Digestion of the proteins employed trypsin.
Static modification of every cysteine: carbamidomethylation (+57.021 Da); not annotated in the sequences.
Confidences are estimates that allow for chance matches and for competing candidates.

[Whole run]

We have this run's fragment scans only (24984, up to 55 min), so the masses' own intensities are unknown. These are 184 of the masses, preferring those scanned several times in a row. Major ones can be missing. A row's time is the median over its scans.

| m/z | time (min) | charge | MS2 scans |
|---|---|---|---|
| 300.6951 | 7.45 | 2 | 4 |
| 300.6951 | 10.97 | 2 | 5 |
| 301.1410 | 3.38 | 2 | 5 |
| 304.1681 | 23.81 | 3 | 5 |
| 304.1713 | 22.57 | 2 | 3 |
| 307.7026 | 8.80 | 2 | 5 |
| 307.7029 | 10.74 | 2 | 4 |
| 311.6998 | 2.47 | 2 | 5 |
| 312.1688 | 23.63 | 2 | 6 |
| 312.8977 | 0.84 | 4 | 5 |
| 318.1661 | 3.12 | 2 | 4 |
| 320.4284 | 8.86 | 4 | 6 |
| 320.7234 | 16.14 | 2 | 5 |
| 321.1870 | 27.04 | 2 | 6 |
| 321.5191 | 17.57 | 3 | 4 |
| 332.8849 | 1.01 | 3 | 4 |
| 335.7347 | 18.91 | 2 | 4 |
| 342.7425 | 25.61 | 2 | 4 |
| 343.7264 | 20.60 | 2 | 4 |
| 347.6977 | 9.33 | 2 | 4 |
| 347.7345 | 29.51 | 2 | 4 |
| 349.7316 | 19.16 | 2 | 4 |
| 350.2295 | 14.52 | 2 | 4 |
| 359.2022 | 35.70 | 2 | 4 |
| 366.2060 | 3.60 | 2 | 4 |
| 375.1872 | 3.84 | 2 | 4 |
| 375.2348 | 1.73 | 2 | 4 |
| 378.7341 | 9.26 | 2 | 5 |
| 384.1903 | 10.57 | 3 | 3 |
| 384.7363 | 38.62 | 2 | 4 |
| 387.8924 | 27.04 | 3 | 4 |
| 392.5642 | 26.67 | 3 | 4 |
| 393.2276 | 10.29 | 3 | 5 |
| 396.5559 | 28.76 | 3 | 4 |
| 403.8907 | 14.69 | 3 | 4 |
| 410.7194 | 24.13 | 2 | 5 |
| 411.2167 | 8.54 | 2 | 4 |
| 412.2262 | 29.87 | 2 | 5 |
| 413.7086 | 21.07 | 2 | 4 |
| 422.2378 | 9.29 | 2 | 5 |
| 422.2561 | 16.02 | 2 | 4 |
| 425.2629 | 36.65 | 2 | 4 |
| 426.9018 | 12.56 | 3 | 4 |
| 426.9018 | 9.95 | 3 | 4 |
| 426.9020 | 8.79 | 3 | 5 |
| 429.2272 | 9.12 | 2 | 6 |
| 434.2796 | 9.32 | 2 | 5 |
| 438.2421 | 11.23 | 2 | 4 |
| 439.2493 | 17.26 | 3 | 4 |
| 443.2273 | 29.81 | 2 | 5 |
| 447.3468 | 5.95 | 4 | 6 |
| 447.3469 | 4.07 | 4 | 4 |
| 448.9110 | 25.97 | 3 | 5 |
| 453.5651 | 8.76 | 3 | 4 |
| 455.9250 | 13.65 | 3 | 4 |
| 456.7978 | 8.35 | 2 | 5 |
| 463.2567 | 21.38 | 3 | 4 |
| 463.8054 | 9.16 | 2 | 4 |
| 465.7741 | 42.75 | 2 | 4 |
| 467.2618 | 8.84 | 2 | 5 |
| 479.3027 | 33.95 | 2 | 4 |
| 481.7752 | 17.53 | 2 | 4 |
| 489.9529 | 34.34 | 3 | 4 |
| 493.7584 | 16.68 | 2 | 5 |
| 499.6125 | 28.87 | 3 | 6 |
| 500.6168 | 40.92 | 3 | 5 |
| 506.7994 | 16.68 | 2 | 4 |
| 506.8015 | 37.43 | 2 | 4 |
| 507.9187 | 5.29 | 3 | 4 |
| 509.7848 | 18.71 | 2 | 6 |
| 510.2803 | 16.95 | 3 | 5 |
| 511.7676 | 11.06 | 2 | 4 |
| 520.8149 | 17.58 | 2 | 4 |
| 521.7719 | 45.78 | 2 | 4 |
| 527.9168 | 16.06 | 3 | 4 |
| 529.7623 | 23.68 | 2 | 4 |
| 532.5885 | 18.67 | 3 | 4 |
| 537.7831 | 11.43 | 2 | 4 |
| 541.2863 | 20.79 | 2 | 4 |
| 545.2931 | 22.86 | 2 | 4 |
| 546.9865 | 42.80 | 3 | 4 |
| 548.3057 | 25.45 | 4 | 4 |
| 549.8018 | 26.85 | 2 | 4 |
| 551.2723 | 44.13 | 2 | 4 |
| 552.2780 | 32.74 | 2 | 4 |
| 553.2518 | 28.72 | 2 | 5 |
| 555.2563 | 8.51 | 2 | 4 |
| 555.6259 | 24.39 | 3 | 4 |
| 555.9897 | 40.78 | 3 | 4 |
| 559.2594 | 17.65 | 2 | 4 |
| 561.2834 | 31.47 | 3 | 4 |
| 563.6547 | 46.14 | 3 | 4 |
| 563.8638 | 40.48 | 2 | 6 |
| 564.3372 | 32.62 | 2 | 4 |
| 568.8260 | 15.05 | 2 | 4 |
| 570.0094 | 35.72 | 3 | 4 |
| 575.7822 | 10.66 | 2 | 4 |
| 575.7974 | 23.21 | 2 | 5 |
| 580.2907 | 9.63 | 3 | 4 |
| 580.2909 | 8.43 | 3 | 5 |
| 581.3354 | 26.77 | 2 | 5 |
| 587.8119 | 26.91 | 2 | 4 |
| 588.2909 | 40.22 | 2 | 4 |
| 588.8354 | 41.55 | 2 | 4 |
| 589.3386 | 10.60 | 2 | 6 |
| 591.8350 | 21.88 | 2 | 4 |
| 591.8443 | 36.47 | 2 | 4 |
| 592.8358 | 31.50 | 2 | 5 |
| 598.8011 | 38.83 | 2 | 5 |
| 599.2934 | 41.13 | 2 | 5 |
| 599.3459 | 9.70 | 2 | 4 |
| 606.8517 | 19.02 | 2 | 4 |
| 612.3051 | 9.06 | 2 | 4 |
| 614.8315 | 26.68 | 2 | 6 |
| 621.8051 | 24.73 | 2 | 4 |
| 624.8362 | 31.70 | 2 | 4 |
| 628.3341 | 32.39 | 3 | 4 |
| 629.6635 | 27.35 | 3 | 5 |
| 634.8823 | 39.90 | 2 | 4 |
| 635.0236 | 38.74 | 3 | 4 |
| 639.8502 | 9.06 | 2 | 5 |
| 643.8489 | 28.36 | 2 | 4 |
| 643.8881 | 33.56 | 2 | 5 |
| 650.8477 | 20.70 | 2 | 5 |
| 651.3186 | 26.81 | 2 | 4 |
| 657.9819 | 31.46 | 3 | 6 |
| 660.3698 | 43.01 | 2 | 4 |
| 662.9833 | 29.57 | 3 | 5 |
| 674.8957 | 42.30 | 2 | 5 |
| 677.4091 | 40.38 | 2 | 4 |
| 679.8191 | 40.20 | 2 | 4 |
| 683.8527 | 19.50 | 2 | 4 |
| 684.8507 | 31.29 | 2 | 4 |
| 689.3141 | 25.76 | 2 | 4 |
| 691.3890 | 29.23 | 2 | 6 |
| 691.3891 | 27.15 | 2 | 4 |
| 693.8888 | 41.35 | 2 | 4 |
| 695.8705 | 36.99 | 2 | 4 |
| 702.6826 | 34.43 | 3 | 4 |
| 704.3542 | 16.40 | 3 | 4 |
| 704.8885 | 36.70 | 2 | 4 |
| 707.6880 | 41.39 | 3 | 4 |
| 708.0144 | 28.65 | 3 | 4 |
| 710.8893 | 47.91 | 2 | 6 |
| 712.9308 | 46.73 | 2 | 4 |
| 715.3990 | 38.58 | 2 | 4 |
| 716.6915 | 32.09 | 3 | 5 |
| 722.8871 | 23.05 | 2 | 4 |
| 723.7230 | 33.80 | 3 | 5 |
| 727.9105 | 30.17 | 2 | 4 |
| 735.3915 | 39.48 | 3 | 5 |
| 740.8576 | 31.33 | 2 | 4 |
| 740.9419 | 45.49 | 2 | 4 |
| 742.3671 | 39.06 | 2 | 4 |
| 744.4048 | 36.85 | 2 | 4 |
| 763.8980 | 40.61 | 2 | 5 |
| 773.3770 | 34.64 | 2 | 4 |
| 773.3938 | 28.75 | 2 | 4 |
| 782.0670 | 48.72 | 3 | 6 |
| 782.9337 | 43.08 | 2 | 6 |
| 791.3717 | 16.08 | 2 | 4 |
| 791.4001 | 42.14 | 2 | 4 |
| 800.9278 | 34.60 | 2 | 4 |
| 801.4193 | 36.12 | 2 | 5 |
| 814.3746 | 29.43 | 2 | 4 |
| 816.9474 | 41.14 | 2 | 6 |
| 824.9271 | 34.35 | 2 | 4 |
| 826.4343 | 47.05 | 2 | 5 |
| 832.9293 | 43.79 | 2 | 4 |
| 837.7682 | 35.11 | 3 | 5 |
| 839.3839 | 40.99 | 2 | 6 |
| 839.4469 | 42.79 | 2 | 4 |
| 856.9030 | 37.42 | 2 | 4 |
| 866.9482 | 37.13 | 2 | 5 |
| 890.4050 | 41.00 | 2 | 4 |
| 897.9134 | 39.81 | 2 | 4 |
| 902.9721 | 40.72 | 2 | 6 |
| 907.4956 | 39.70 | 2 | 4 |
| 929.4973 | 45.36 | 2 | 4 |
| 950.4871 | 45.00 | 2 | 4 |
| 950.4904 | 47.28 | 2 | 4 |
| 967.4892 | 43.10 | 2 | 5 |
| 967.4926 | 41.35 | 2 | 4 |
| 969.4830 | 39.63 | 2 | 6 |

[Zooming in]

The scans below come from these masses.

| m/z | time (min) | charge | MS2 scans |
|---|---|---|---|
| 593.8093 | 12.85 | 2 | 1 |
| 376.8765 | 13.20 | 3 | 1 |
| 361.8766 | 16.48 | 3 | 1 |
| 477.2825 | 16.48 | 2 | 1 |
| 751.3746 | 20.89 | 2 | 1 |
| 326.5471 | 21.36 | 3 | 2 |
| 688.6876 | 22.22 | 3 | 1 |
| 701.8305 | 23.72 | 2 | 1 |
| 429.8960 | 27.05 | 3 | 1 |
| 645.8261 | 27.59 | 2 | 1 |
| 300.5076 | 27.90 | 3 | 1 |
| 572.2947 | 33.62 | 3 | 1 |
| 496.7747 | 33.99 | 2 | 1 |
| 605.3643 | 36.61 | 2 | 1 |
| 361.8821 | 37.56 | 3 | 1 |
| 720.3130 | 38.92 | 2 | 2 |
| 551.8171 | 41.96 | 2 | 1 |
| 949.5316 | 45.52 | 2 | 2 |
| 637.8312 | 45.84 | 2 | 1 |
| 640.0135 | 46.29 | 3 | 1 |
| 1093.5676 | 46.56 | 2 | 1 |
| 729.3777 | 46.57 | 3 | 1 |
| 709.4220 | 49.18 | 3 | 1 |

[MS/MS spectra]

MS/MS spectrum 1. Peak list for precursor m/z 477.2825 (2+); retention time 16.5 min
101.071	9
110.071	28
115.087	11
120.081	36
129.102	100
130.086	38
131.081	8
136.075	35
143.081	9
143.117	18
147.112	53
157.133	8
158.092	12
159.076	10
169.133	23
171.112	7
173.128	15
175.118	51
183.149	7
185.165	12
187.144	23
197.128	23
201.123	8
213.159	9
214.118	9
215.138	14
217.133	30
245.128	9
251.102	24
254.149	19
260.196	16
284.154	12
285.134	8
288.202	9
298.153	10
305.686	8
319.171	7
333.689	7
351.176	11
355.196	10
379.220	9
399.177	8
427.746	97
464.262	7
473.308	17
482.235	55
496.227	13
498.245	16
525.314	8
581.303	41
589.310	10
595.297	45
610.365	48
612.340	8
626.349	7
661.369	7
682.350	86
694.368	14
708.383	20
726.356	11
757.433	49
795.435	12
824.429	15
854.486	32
Fragment ions:
147.11,y1
260.20,y2
473.31,y4
610.37,y5
305.69,y5^2+
757.43,y6
379.22,y6^2+
854.49,y7
427.75,y7^2+
197.13,b2
595.30,b5
298.15,b5^2+
694.37,b6
129.10,y1-H2O
130.09,y1-NH3
169.13,a2
351.18,internal-HNV
399.18,internal-FHN
464.26,internal-HNVI
496.23,internal-PFHN
498.25,internal-FHNV
708.38,internal-PFHNVI
110.07,H immonium
120.08,F immonium
Top hit: VPFHNVIK 99%

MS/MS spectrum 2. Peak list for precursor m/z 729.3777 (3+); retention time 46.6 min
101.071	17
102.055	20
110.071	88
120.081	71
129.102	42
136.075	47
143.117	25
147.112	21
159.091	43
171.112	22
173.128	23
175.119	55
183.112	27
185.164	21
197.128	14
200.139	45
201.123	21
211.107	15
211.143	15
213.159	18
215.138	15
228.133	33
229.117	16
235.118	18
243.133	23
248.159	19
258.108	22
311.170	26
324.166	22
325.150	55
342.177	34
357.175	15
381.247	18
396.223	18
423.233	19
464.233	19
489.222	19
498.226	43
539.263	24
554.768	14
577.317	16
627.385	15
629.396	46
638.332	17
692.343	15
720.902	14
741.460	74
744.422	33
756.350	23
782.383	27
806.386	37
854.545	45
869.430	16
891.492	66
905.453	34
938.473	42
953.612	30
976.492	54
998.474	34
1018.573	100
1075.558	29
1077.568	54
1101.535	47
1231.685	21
Fragment ions:
147.11,y1
248.16,y2
464.23,y4
577.32,y5
692.34,y6
806.39,y7
905.45,y8
976.49,y9
1075.56,y10
756.35,b8
869.43,b9
998.47,b10
129.10,y1-H2O
101.07,Q immonium
102.06,E immonium
Top hit: AALEQGADIEIVAVNDLTDTK 99%

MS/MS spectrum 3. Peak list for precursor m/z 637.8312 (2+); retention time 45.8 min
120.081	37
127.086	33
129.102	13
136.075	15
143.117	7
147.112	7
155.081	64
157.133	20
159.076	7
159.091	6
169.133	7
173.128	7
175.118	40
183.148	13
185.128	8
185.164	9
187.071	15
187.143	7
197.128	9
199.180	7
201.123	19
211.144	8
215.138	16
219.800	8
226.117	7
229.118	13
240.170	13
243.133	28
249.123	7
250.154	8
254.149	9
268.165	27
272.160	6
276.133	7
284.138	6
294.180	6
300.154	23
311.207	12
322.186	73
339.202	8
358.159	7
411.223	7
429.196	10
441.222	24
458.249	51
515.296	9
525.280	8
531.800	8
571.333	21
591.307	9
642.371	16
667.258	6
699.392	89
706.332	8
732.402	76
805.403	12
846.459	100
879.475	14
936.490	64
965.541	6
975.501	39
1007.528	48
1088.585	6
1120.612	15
Fragment ions:
175.12,y1
458.25,y3
571.33,y4
642.37,y5
699.39,y6
846.46,y7
975.50,y8
1088.59,y9
187.07,b2
300.15,b3
429.20,b4
441.22,y3-NH3
159.08,a2
272.16,a3
276.13,internal-FGA
339.20,internal-GALP
358.16,internal-DLE
120.08,F immonium
159.09,W immonium
Top hit: ADLEFGALPWR 99%

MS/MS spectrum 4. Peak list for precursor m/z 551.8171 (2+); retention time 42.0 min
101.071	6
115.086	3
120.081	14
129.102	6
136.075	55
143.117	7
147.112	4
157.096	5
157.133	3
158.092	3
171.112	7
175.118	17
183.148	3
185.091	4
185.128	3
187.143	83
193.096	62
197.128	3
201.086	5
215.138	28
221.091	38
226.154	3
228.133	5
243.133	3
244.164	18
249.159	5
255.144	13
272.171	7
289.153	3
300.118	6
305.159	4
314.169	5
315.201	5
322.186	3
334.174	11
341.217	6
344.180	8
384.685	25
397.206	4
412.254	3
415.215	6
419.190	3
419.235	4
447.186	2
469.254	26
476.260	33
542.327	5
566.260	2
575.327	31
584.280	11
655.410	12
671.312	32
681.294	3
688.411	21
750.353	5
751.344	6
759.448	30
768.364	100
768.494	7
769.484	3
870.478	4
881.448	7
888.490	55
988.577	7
Fragment ions:
175.12,y1
272.17,y2
419.24,y3
476.26,y4
575.33,y5
688.41,y6
759.45,y7
888.49,y8
215.14,b2
344.18,b3
415.22,b4
158.09,y1-NH3
255.14,y2-NH3
870.48,y8-H2O
197.13,b2-H2O
397.21,b4-H2O
187.14,a2
314.17,internal-LEA
341.22,internal-ALVG
120.08,F immonium
Top hit: TLEALVGFPR 99%

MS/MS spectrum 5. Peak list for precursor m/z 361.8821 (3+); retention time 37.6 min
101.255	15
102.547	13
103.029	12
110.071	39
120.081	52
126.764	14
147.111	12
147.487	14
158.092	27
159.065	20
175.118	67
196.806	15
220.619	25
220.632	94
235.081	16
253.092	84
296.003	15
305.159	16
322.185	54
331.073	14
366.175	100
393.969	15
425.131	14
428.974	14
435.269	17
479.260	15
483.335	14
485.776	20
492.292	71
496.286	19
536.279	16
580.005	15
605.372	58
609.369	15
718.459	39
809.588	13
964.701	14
Fragment ions:
175.12,y1
322.19,y2
435.27,y3
492.29,y4
605.37,y5
718.46,y6
485.78,y8^2+
366.18,b3
479.26,b4
158.09,y1-NH3
305.16,y2-NH3
253.09,internal-DH
110.07,H immonium
120.08,F immonium
Top hit: IDHILGLFR 99%

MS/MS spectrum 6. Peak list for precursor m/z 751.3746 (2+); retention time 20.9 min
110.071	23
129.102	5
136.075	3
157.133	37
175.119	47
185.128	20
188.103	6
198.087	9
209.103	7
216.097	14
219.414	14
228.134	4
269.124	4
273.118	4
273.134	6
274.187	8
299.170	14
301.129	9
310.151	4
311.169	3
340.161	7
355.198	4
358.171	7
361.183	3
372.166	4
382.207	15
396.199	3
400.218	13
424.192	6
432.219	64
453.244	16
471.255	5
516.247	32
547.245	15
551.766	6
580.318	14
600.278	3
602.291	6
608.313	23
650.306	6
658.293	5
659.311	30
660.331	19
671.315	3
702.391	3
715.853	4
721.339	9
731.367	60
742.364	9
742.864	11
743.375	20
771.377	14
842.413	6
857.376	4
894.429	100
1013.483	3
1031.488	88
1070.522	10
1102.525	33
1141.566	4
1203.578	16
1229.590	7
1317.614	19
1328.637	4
Fragment ions:
175.12,y1
361.18,y3
432.22,y4
547.25,y5
660.33,y6
731.37,y7
894.43,y8
1031.49,y9
516.25,y9^2+
1102.53,y10
551.77,y10^2+
1203.58,y11
602.29,y11^2+
1317.61,y12
659.31,y12^2+
715.85,y13^2+
185.13,b2
299.17,b3
400.22,b4
471.26,b5
608.31,b6
771.38,b7
842.41,b8
1070.52,b10
1141.57,b11
273.12,y2-NH3
1013.48,y9-H2O
650.31,y12-H2O^2+
382.21,b4-H2O
453.24,b5-H2O
157.13,a2
580.32,a6
742.36,precursor-H2O^2+
742.86,precursor-NH3^2+
188.10,internal-NT-CO
198.09,internal-NT-H2O
209.10,internal-AH
216.10,internal-NT
228.13,internal-IN
273.13,internal-HY-CO
301.13,internal-HY
310.15,internal-TAH
372.17,internal-AHY
424.19,internal-NTAH
110.07,H immonium
136.08,Y immonium
Top hit: AINTAHYALDAADR 99%

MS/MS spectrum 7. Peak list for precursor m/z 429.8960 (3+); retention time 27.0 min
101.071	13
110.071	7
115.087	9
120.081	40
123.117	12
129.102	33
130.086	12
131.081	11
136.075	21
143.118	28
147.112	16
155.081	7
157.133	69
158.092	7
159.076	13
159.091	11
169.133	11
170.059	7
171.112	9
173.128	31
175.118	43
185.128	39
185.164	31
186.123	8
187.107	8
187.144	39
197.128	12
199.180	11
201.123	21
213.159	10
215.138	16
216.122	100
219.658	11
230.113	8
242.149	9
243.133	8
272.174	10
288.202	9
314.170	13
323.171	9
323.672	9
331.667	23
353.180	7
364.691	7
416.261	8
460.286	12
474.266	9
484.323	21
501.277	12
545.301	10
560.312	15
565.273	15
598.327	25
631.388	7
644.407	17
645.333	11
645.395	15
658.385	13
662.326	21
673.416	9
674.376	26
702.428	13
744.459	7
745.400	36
Fragment ions:
175.12,y1
565.27,y5
662.33,y6
331.67,y6^2+
185.13,b2
314.17,b3
158.09,y1-NH3
501.28,y5-CH4SO
598.33,y6-CH4SO
157.13,a2
101.07,Q immonium
Top hit: ALELQAPGVM(+15.99)SR 90%

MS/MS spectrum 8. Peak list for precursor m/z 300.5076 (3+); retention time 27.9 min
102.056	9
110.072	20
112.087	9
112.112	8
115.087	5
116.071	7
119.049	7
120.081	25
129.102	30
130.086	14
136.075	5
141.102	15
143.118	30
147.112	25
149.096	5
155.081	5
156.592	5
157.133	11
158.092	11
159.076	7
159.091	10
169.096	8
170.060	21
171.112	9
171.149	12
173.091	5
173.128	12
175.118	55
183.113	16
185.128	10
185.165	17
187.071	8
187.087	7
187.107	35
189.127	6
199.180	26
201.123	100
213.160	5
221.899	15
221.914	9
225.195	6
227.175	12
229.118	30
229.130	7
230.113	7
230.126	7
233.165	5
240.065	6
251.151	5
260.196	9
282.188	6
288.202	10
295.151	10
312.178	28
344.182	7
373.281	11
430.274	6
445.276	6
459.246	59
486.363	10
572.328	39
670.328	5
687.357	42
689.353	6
Fragment ions:
175.12,y1
312.18,y2
156.59,y2^2+
459.25,y3
230.13,y3^2+
572.33,y4
687.36,y5
344.18,y5^2+
213.16,b2
158.09,y1-NH3
295.15,y2-NH3
670.33,y5-NH3
185.17,a2
110.07,H immonium
112.09,R-NH3 immonium
120.08,F immonium
Top hit: VLDLFHR 50%; else VLDIFHR 50%
The sequence fits with Ile and with Leu.

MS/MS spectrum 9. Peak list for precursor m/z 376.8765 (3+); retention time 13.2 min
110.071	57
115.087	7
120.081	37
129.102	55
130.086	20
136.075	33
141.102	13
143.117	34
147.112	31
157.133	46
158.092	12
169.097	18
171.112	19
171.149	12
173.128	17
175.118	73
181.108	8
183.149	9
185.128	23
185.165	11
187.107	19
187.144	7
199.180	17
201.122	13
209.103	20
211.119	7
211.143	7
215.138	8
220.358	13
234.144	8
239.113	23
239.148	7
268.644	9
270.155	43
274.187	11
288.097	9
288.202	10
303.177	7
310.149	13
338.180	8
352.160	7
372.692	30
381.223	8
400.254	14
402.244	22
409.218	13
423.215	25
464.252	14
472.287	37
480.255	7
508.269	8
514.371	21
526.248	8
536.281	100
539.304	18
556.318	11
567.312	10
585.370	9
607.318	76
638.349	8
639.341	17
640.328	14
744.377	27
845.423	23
Fragment ions:
175.12,y1
536.28,y4
268.64,y4^2+
607.32,y5
744.38,y6
372.69,y6^2+
845.42,y7
423.22,y7^2+
508.27,y9^2+
185.13,b2
158.09,y1-NH3
157.13,a2
141.10,internal-AP-CO
143.12,internal-AV-CO
169.10,internal-AP
171.11,internal-AV
173.13,internal-VT-CO
181.11,internal-HA-CO
201.12,internal-VT
209.10,internal-HA
211.12,internal-TH-CO
239.11,internal-TH
310.15,internal-THA
338.18,internal-VTH
409.22,internal-AVTH
110.07,H immonium
136.08,Y immonium
Top hit: IAVTHAPYTR 99%

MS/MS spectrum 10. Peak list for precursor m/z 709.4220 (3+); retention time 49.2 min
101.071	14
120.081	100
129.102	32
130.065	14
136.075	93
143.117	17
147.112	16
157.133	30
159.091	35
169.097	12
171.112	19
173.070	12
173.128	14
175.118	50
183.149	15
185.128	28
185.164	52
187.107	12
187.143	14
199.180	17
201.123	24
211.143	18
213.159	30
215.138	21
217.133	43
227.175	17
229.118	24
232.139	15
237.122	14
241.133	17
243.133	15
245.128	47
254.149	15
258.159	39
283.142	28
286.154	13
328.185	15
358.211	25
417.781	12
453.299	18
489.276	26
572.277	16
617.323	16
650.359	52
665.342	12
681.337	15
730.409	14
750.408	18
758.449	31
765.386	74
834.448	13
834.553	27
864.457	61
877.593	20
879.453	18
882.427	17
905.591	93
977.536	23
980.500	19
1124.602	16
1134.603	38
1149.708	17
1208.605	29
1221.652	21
Fragment ions:
175.12,y1
650.36,y6
765.39,y7
864.46,y8
977.54,y9
489.28,y9^2+
1124.60,y10
1221.65,y11
213.16,b2
834.55,b8
417.78,b8^2+
905.59,b9
453.30,b9^2+
1149.71,b11
758.45,b15-H2O^2+
185.16,a2
877.59,a9
143.12,internal-VA-CO
157.13,internal-LA-CO
169.10,internal-AP
171.11,internal-VA
183.15,internal-PL-CO
185.13,internal-LA
199.18,internal-LL-CO
211.14,internal-PL
217.13,internal-PF-CO
227.18,internal-LL
245.13,internal-PF
328.19,internal-LVD
358.21,internal-PFL
120.08,F immonium
Top hit: LVARPLLAAPFLVDGFSALR 90%

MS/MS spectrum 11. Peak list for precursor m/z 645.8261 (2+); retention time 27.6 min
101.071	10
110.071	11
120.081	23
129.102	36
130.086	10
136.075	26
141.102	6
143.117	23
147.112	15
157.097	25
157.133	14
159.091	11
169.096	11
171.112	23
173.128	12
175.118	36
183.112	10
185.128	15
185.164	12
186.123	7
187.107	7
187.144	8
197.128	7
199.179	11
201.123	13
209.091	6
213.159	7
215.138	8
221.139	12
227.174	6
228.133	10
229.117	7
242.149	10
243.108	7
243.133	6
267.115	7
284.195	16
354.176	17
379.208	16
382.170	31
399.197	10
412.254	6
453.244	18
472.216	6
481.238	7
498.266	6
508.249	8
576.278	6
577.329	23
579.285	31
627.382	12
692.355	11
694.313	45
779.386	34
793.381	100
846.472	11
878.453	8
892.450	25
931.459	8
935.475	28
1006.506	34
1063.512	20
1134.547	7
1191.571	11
Fragment ions: nothing assigned
Top hit: no reliable match

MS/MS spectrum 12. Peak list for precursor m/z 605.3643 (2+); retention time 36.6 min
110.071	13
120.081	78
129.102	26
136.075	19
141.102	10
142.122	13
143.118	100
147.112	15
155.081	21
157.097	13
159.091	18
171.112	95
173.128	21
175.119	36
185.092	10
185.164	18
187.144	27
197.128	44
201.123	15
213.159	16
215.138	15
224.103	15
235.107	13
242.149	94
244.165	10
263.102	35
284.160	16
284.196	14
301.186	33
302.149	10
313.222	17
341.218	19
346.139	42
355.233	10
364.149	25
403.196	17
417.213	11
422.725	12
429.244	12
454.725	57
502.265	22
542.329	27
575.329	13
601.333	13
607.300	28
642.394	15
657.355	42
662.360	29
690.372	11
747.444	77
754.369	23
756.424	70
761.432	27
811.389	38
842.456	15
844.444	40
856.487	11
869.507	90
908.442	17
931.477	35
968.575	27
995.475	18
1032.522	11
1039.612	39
Fragment ions:
147.11,y1
244.17,y2
301.19,y3
429.24,y4
542.33,y5
657.36,y6
756.42,y7
869.51,y8
968.58,y9
1039.61,y10
171.11,b2
242.15,b3
341.22,b4
129.10,y1-H2O
284.16,y3-NH3
143.12,a2
313.22,a4
284.20,internal-AVL
Top hit: AVAVLVDLQGPK 99%

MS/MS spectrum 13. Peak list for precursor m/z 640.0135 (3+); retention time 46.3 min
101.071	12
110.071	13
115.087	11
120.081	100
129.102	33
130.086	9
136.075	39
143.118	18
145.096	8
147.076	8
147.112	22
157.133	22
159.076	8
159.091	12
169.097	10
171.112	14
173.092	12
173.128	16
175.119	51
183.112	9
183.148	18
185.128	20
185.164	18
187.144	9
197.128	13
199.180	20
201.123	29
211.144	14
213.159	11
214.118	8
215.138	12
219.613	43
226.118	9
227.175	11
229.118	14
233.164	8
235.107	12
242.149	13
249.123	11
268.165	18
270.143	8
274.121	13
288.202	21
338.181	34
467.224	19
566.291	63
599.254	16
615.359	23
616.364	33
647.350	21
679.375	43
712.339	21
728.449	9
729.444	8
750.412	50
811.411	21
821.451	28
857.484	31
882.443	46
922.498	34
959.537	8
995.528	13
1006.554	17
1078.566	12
Fragment ions:
175.12,y1
338.18,y2
467.22,y3
566.29,y4
679.38,y5
750.41,y6
821.45,y7
922.50,y8
599.25,b5
712.34,b6
811.41,b7
882.44,b8
995.53,b9
1078.57,b10-H2O
143.12,internal-VA-CO
145.10,internal-TA-CO
157.13,internal-AI-CO
171.11,internal-VA
173.09,internal-TA
185.13,internal-AI
185.16,internal-IV-CO
187.14,internal-IT-CO
197.13,internal-IT-H2O
201.12,internal-VE-CO
213.16,internal-IV
215.14,internal-IT
229.12,internal-VE
110.07,H immonium
120.08,F immonium
136.08,Y immonium
Top hit: FNEAHIVAITAAIVEYR isolated at M+1 99%

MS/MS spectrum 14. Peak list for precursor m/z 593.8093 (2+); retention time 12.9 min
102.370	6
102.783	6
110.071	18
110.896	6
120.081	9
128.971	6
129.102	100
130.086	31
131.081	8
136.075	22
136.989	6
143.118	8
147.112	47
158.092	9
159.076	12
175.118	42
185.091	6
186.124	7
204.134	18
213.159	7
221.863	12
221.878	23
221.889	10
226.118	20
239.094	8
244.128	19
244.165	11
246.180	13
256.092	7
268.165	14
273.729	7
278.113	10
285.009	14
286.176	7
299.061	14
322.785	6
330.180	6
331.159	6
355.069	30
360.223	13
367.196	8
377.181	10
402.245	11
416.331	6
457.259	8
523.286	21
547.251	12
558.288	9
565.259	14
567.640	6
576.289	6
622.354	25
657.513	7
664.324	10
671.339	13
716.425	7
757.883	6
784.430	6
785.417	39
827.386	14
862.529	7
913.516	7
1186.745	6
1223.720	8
Fragment ions:
147.11,y1
246.18,y2
360.22,y3
523.29,y4
622.35,y5
785.42,y6
913.52,y7
457.26,y7^2+
558.29,y9^2+
159.08,b2
565.26,b5
664.32,b6
827.39,b7
129.10,y1-H2O
130.09,y1-NH3
256.09,b3-H2O
547.25,b5-H2O
131.08,a2
331.16,internal-SDK
377.18,internal-VYN
136.08,Y immonium
Top hit: ASDKYVYNVK 99%

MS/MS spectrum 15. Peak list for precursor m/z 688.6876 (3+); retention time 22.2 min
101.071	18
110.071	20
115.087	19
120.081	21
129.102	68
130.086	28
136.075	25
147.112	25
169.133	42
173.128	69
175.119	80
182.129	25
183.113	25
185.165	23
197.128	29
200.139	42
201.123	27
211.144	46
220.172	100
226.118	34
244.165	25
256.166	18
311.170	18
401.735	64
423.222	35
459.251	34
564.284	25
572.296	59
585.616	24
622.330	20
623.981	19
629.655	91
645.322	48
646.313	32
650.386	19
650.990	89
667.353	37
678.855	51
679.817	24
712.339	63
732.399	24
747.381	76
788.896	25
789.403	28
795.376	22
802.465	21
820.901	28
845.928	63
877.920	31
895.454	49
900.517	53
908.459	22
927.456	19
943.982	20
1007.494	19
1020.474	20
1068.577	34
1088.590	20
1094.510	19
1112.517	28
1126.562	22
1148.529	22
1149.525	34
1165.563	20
Fragment ions:
175.12,y1
802.47,y6
401.74,y6^2+
459.25,y7^2+
572.30,y9^2+
678.86,y11^2+
747.38,y12^2+
820.90,y13^2+
877.92,y14^2+
585.62,y14^3+
927.46,y15^2+
650.99,y16^3+
211.14,b2
1126.56,y9-NH3
788.90,y13-CH4SO^2+
845.93,y14-CH4SO^2+
895.45,y15-CH4SO^2+
667.35,precursor-CH4SO^3+
311.17,internal-PVN
101.07,Q immonium
110.07,H immonium
120.08,F immonium
789.40,y13-CH4SO^2+ isotope
Top hit: IPVNM(+15.99)HNVPEDQVFRPR 99%

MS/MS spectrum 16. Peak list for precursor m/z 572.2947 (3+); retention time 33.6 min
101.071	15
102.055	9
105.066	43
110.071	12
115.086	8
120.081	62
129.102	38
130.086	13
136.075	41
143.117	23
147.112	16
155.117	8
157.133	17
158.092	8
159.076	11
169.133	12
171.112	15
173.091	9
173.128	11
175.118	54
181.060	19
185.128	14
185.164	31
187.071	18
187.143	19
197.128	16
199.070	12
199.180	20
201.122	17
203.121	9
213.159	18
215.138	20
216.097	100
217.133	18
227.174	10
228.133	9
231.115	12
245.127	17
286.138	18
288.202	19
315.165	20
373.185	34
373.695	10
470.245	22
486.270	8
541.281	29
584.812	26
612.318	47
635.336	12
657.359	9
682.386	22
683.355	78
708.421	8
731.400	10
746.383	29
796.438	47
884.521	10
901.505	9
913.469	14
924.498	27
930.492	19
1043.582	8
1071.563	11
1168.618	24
Fragment ions:
175.12,y1
470.25,y4
541.28,y5
612.32,y6
683.36,y7
796.44,y8
924.50,y9
1071.56,y10
1168.62,y11
584.81,y11^2+
635.34,y12^2+
216.10,b2
315.17,b3
158.09,y1-NH3
199.07,b2-NH3
157.13,internal-IA-CO
159.08,internal-GT
185.13,internal-IA
203.12,internal-VM-CO
217.13,internal-PF-CO
228.13,internal-QV
231.12,internal-VM
245.13,internal-PF
373.19,internal-PFQ
486.27,internal-PFQI
101.07,Q immonium
110.07,H immonium
120.08,F immonium
Top hit: SQVMTPFQIAAAGTHR 99%

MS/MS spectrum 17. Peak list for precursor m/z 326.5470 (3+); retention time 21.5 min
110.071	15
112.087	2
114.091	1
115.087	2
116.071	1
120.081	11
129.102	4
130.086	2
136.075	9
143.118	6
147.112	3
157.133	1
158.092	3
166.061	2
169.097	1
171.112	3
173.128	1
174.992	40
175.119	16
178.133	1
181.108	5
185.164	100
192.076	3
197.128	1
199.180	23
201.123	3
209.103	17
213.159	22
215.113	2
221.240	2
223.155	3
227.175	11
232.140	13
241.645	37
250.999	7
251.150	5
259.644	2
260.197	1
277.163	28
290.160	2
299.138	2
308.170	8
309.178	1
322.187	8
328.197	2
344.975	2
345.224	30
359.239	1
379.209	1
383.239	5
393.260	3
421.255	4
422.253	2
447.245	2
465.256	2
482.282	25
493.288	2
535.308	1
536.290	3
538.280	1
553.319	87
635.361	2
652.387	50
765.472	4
Fragment ions:
175.12,y1
232.14,y2
345.22,y3
482.28,y4
241.65,y4^2+
553.32,y5
277.16,y5^2+
652.39,y6
765.47,y7
383.24,y7^2+
213.16,b2
158.09,y1-NH3
215.11,y2-NH3
328.20,y3-NH3
465.26,y4-NH3
536.29,y5-NH3
635.36,y6-NH3
185.16,a2
143.12,internal-VA-CO
171.11,internal-VA
181.11,internal-AH-CO
199.18,internal-II-CO
209.10,internal-AH
223.16,internal-HL-CO
227.18,internal-II
251.15,internal-HL
308.17,internal-VAH
322.19,internal-AHL
379.21,internal-AHLG
421.26,internal-IVAH
110.07,H immonium
112.09,R-NH3 immonium
Top hit: VIIVAHLGR 99%

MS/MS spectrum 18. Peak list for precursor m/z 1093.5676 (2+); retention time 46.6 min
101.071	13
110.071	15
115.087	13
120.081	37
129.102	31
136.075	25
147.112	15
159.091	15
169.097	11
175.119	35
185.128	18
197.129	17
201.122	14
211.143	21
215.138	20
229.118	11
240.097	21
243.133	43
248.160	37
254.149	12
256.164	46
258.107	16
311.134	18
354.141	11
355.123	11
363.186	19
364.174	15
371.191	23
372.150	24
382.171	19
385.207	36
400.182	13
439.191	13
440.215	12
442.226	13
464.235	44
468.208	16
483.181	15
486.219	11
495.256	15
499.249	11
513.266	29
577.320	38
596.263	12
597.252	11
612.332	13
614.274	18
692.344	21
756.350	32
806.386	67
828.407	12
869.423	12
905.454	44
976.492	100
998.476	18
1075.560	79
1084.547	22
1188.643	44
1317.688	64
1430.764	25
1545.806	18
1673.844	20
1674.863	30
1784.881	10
Same neutral mass as scan 2, in a different charge state and at about the same time. Recurring here: that scan's y2, y4, y5, y6, y7, y8, y9 and y10.
Fragment ions:
147.11,y1
248.16,y2
363.19,y3
464.24,y4
577.32,y5
692.34,y6
806.39,y7
905.45,y8
976.49,y9
1075.56,y10
1188.64,y11
1317.69,y12
1430.76,y13
1545.81,y14
1673.84,y16
256.16,b3
385.21,b4
513.27,b5
756.35,b8
998.48,b10
129.10,y1-H2O
1784.88,y17-NH3
495.26,b5-H2O
115.09,a2
1084.55,precursor-H2O^2+
185.13,internal-AL
197.13,internal-LT-H2O
201.12,internal-DI-CO
215.14,internal-LT
229.12,internal-DI
240.10,internal-EQ-H2O
243.13,internal-LE
258.11,internal-EQ
371.19,internal-LEQ
372.15,internal-QGAD
400.18,internal-AVND
442.23,internal-ALEQ
101.07,Q immonium
Top hit: AALEQGADIEIVAVNDLTDTK 99%

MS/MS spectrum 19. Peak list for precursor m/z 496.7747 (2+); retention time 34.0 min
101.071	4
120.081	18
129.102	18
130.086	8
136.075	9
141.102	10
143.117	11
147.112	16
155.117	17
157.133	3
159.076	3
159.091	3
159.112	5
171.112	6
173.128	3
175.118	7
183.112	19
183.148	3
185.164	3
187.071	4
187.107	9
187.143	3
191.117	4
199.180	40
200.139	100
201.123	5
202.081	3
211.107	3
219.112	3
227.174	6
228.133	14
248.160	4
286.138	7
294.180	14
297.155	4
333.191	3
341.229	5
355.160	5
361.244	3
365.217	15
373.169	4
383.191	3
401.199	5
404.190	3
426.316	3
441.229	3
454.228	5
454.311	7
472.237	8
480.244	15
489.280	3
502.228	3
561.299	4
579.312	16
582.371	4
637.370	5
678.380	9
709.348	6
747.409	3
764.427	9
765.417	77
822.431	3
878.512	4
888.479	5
Fragment ions:
147.11,y1
294.18,y2
365.22,y3
480.24,y4
579.31,y5
678.38,y6
765.42,y7
228.13,b2
129.10,y1-H2O
130.09,y1-NH3
561.30,y5-H2O
211.11,b2-NH3
297.16,b3-H2O
200.14,a2
159.08,internal-DA-CO
159.11,internal-SV-CO
173.13,internal-IS-CO
183.11,internal-IS-H2O
187.07,internal-DA
187.11,internal-SV
191.12,internal-AF-CO
201.12,internal-IS
219.11,internal-AF
286.14,internal-VDA
401.20,internal-SVVD
120.08,F immonium
Top hit: NISVVDAFK 99%

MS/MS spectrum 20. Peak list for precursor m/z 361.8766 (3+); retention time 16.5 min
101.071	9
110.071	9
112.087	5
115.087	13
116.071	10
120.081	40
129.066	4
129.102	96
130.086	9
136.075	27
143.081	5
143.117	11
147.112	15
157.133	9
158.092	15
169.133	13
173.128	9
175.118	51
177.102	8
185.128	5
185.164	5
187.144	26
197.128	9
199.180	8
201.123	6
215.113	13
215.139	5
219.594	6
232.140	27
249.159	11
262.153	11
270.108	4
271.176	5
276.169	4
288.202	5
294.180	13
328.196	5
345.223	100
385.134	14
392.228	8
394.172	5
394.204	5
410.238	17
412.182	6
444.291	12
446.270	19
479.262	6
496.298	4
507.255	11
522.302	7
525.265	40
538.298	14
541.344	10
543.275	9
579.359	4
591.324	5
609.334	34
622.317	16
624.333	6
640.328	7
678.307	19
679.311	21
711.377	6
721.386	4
Fragment ions:
175.12,y1
232.14,y2
345.22,y3
444.29,y4
541.34,y5
271.18,y5^2+
543.28,b5
640.33,b6
158.09,y1-NH3
215.11,y2-NH3
328.20,y3-NH3
410.24,b4-H2O
525.27,b5-H2O
622.32,b6-H2O
721.39,b7-H2O
112.09,R-NH3 immonium
Top hit: EGKLDPVIGR 90%

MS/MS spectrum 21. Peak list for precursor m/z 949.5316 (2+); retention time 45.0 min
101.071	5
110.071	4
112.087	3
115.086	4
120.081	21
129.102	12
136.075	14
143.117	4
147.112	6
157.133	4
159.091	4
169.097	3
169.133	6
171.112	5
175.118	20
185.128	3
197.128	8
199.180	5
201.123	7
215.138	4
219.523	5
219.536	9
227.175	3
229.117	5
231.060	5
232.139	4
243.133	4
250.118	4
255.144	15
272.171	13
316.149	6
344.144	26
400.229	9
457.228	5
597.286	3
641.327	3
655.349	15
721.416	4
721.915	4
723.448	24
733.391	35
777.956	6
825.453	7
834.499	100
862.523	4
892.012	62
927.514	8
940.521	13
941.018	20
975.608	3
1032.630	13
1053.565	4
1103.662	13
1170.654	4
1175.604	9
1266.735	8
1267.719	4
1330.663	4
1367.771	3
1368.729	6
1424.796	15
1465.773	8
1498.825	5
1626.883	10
Fragment ions: nothing assigned
Top hit: no reliable match

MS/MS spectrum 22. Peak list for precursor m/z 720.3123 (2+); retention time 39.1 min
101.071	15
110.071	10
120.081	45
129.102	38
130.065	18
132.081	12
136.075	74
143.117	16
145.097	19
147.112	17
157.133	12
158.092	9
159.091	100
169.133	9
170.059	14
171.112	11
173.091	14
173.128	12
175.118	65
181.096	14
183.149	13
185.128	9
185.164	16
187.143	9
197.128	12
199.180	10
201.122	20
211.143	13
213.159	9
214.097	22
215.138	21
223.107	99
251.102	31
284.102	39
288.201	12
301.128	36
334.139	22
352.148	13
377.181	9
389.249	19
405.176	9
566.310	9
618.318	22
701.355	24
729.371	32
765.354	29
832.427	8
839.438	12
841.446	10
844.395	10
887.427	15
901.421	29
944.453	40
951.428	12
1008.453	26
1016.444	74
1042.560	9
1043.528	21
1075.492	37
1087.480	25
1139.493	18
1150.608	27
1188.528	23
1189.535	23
Fragment ions:
175.12,y1
288.20,y2
389.25,y3
618.32,y5
765.35,y6
951.43,y7
1008.45,y8
1139.49,y9
301.13,b2
158.09,y1-NH3
701.36,y6-CH4SO
887.43,y7-CH4SO
944.45,y8-CH4SO
1075.49,y9-CH4SO
1189.54,y10-CH4SO
284.10,b2-NH3
159.09,W immonium
Top hit: WNMGWM(+15.99)NDTLR 99%

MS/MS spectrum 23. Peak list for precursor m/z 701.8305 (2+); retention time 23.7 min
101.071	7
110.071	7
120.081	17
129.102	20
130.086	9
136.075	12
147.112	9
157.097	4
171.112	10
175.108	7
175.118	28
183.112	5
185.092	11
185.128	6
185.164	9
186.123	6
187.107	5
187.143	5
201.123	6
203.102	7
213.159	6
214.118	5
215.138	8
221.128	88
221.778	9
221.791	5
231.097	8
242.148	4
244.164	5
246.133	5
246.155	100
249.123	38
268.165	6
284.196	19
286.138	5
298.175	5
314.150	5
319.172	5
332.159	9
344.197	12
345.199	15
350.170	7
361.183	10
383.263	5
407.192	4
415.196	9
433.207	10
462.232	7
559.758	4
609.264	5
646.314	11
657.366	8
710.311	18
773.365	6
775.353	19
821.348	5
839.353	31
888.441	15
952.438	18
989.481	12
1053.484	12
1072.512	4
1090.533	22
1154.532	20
Fragment ions:
175.12,y1
246.16,y2
361.18,y3
462.23,y4
609.26,y5
710.31,y6
839.35,y7
952.44,y8
1053.48,y9
1154.53,y10
249.12,b2
350.17,b3
646.31,y6-CH4SO
775.35,y7-CH4SO
821.35,y7-H2O
888.44,y8-CH4SO
989.48,y9-CH4SO
1090.53,y10-CH4SO
332.16,b3-H2O
433.21,b4-H2O
221.13,a2
175.11,internal-TT-CO
185.09,internal-TT-H2O
187.14,internal-TL-CO
203.10,internal-TT
215.14,internal-TL
231.10,internal-ET
120.08,F immonium
Top hit: TFTTLETM(+15.99)TN(+0.98)AR 99%

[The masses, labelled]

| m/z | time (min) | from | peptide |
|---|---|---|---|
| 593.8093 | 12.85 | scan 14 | ASDKYVYNVK |
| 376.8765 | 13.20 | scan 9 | IAVTHAPYTR |
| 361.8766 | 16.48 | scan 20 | EGKLDPVIGR |
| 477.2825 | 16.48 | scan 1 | VPFHNVIK |
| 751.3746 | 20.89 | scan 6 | AINTAHYALDAADR |
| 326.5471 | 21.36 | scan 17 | VIIVAHLGR |
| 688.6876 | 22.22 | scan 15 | IPVNM(+15.99)HNVPEDQVFRPR |
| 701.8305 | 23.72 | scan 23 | TFTTLETM(+15.99)TN(+0.98)AR |
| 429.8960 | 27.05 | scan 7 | ALELQAPGVM(+15.99)SR |
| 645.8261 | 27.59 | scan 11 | no label |
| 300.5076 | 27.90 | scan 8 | VLDLFHR (I or L uncertain) |
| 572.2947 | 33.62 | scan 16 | SQVMTPFQIAAAGTHR |
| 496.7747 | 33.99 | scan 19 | NISVVDAFK |
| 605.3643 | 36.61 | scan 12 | AVAVLVDLQGPK |
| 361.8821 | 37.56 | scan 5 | IDHILGLFR |
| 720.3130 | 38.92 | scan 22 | WNMGWM(+15.99)NDTLR |
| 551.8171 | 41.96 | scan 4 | TLEALVGFPR |
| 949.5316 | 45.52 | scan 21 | no label |
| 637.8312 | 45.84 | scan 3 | ADLEFGALPWR |
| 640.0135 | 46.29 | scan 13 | FNEAHIVAITAAIVEYR isolated at M+1 |
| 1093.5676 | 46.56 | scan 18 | AALEQGADIEIVAVNDLTDTK |
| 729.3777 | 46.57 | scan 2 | AALEQGADIEIVAVNDLTDTK |
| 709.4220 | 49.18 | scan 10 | LVARPLLAAPFLVDGFSALR |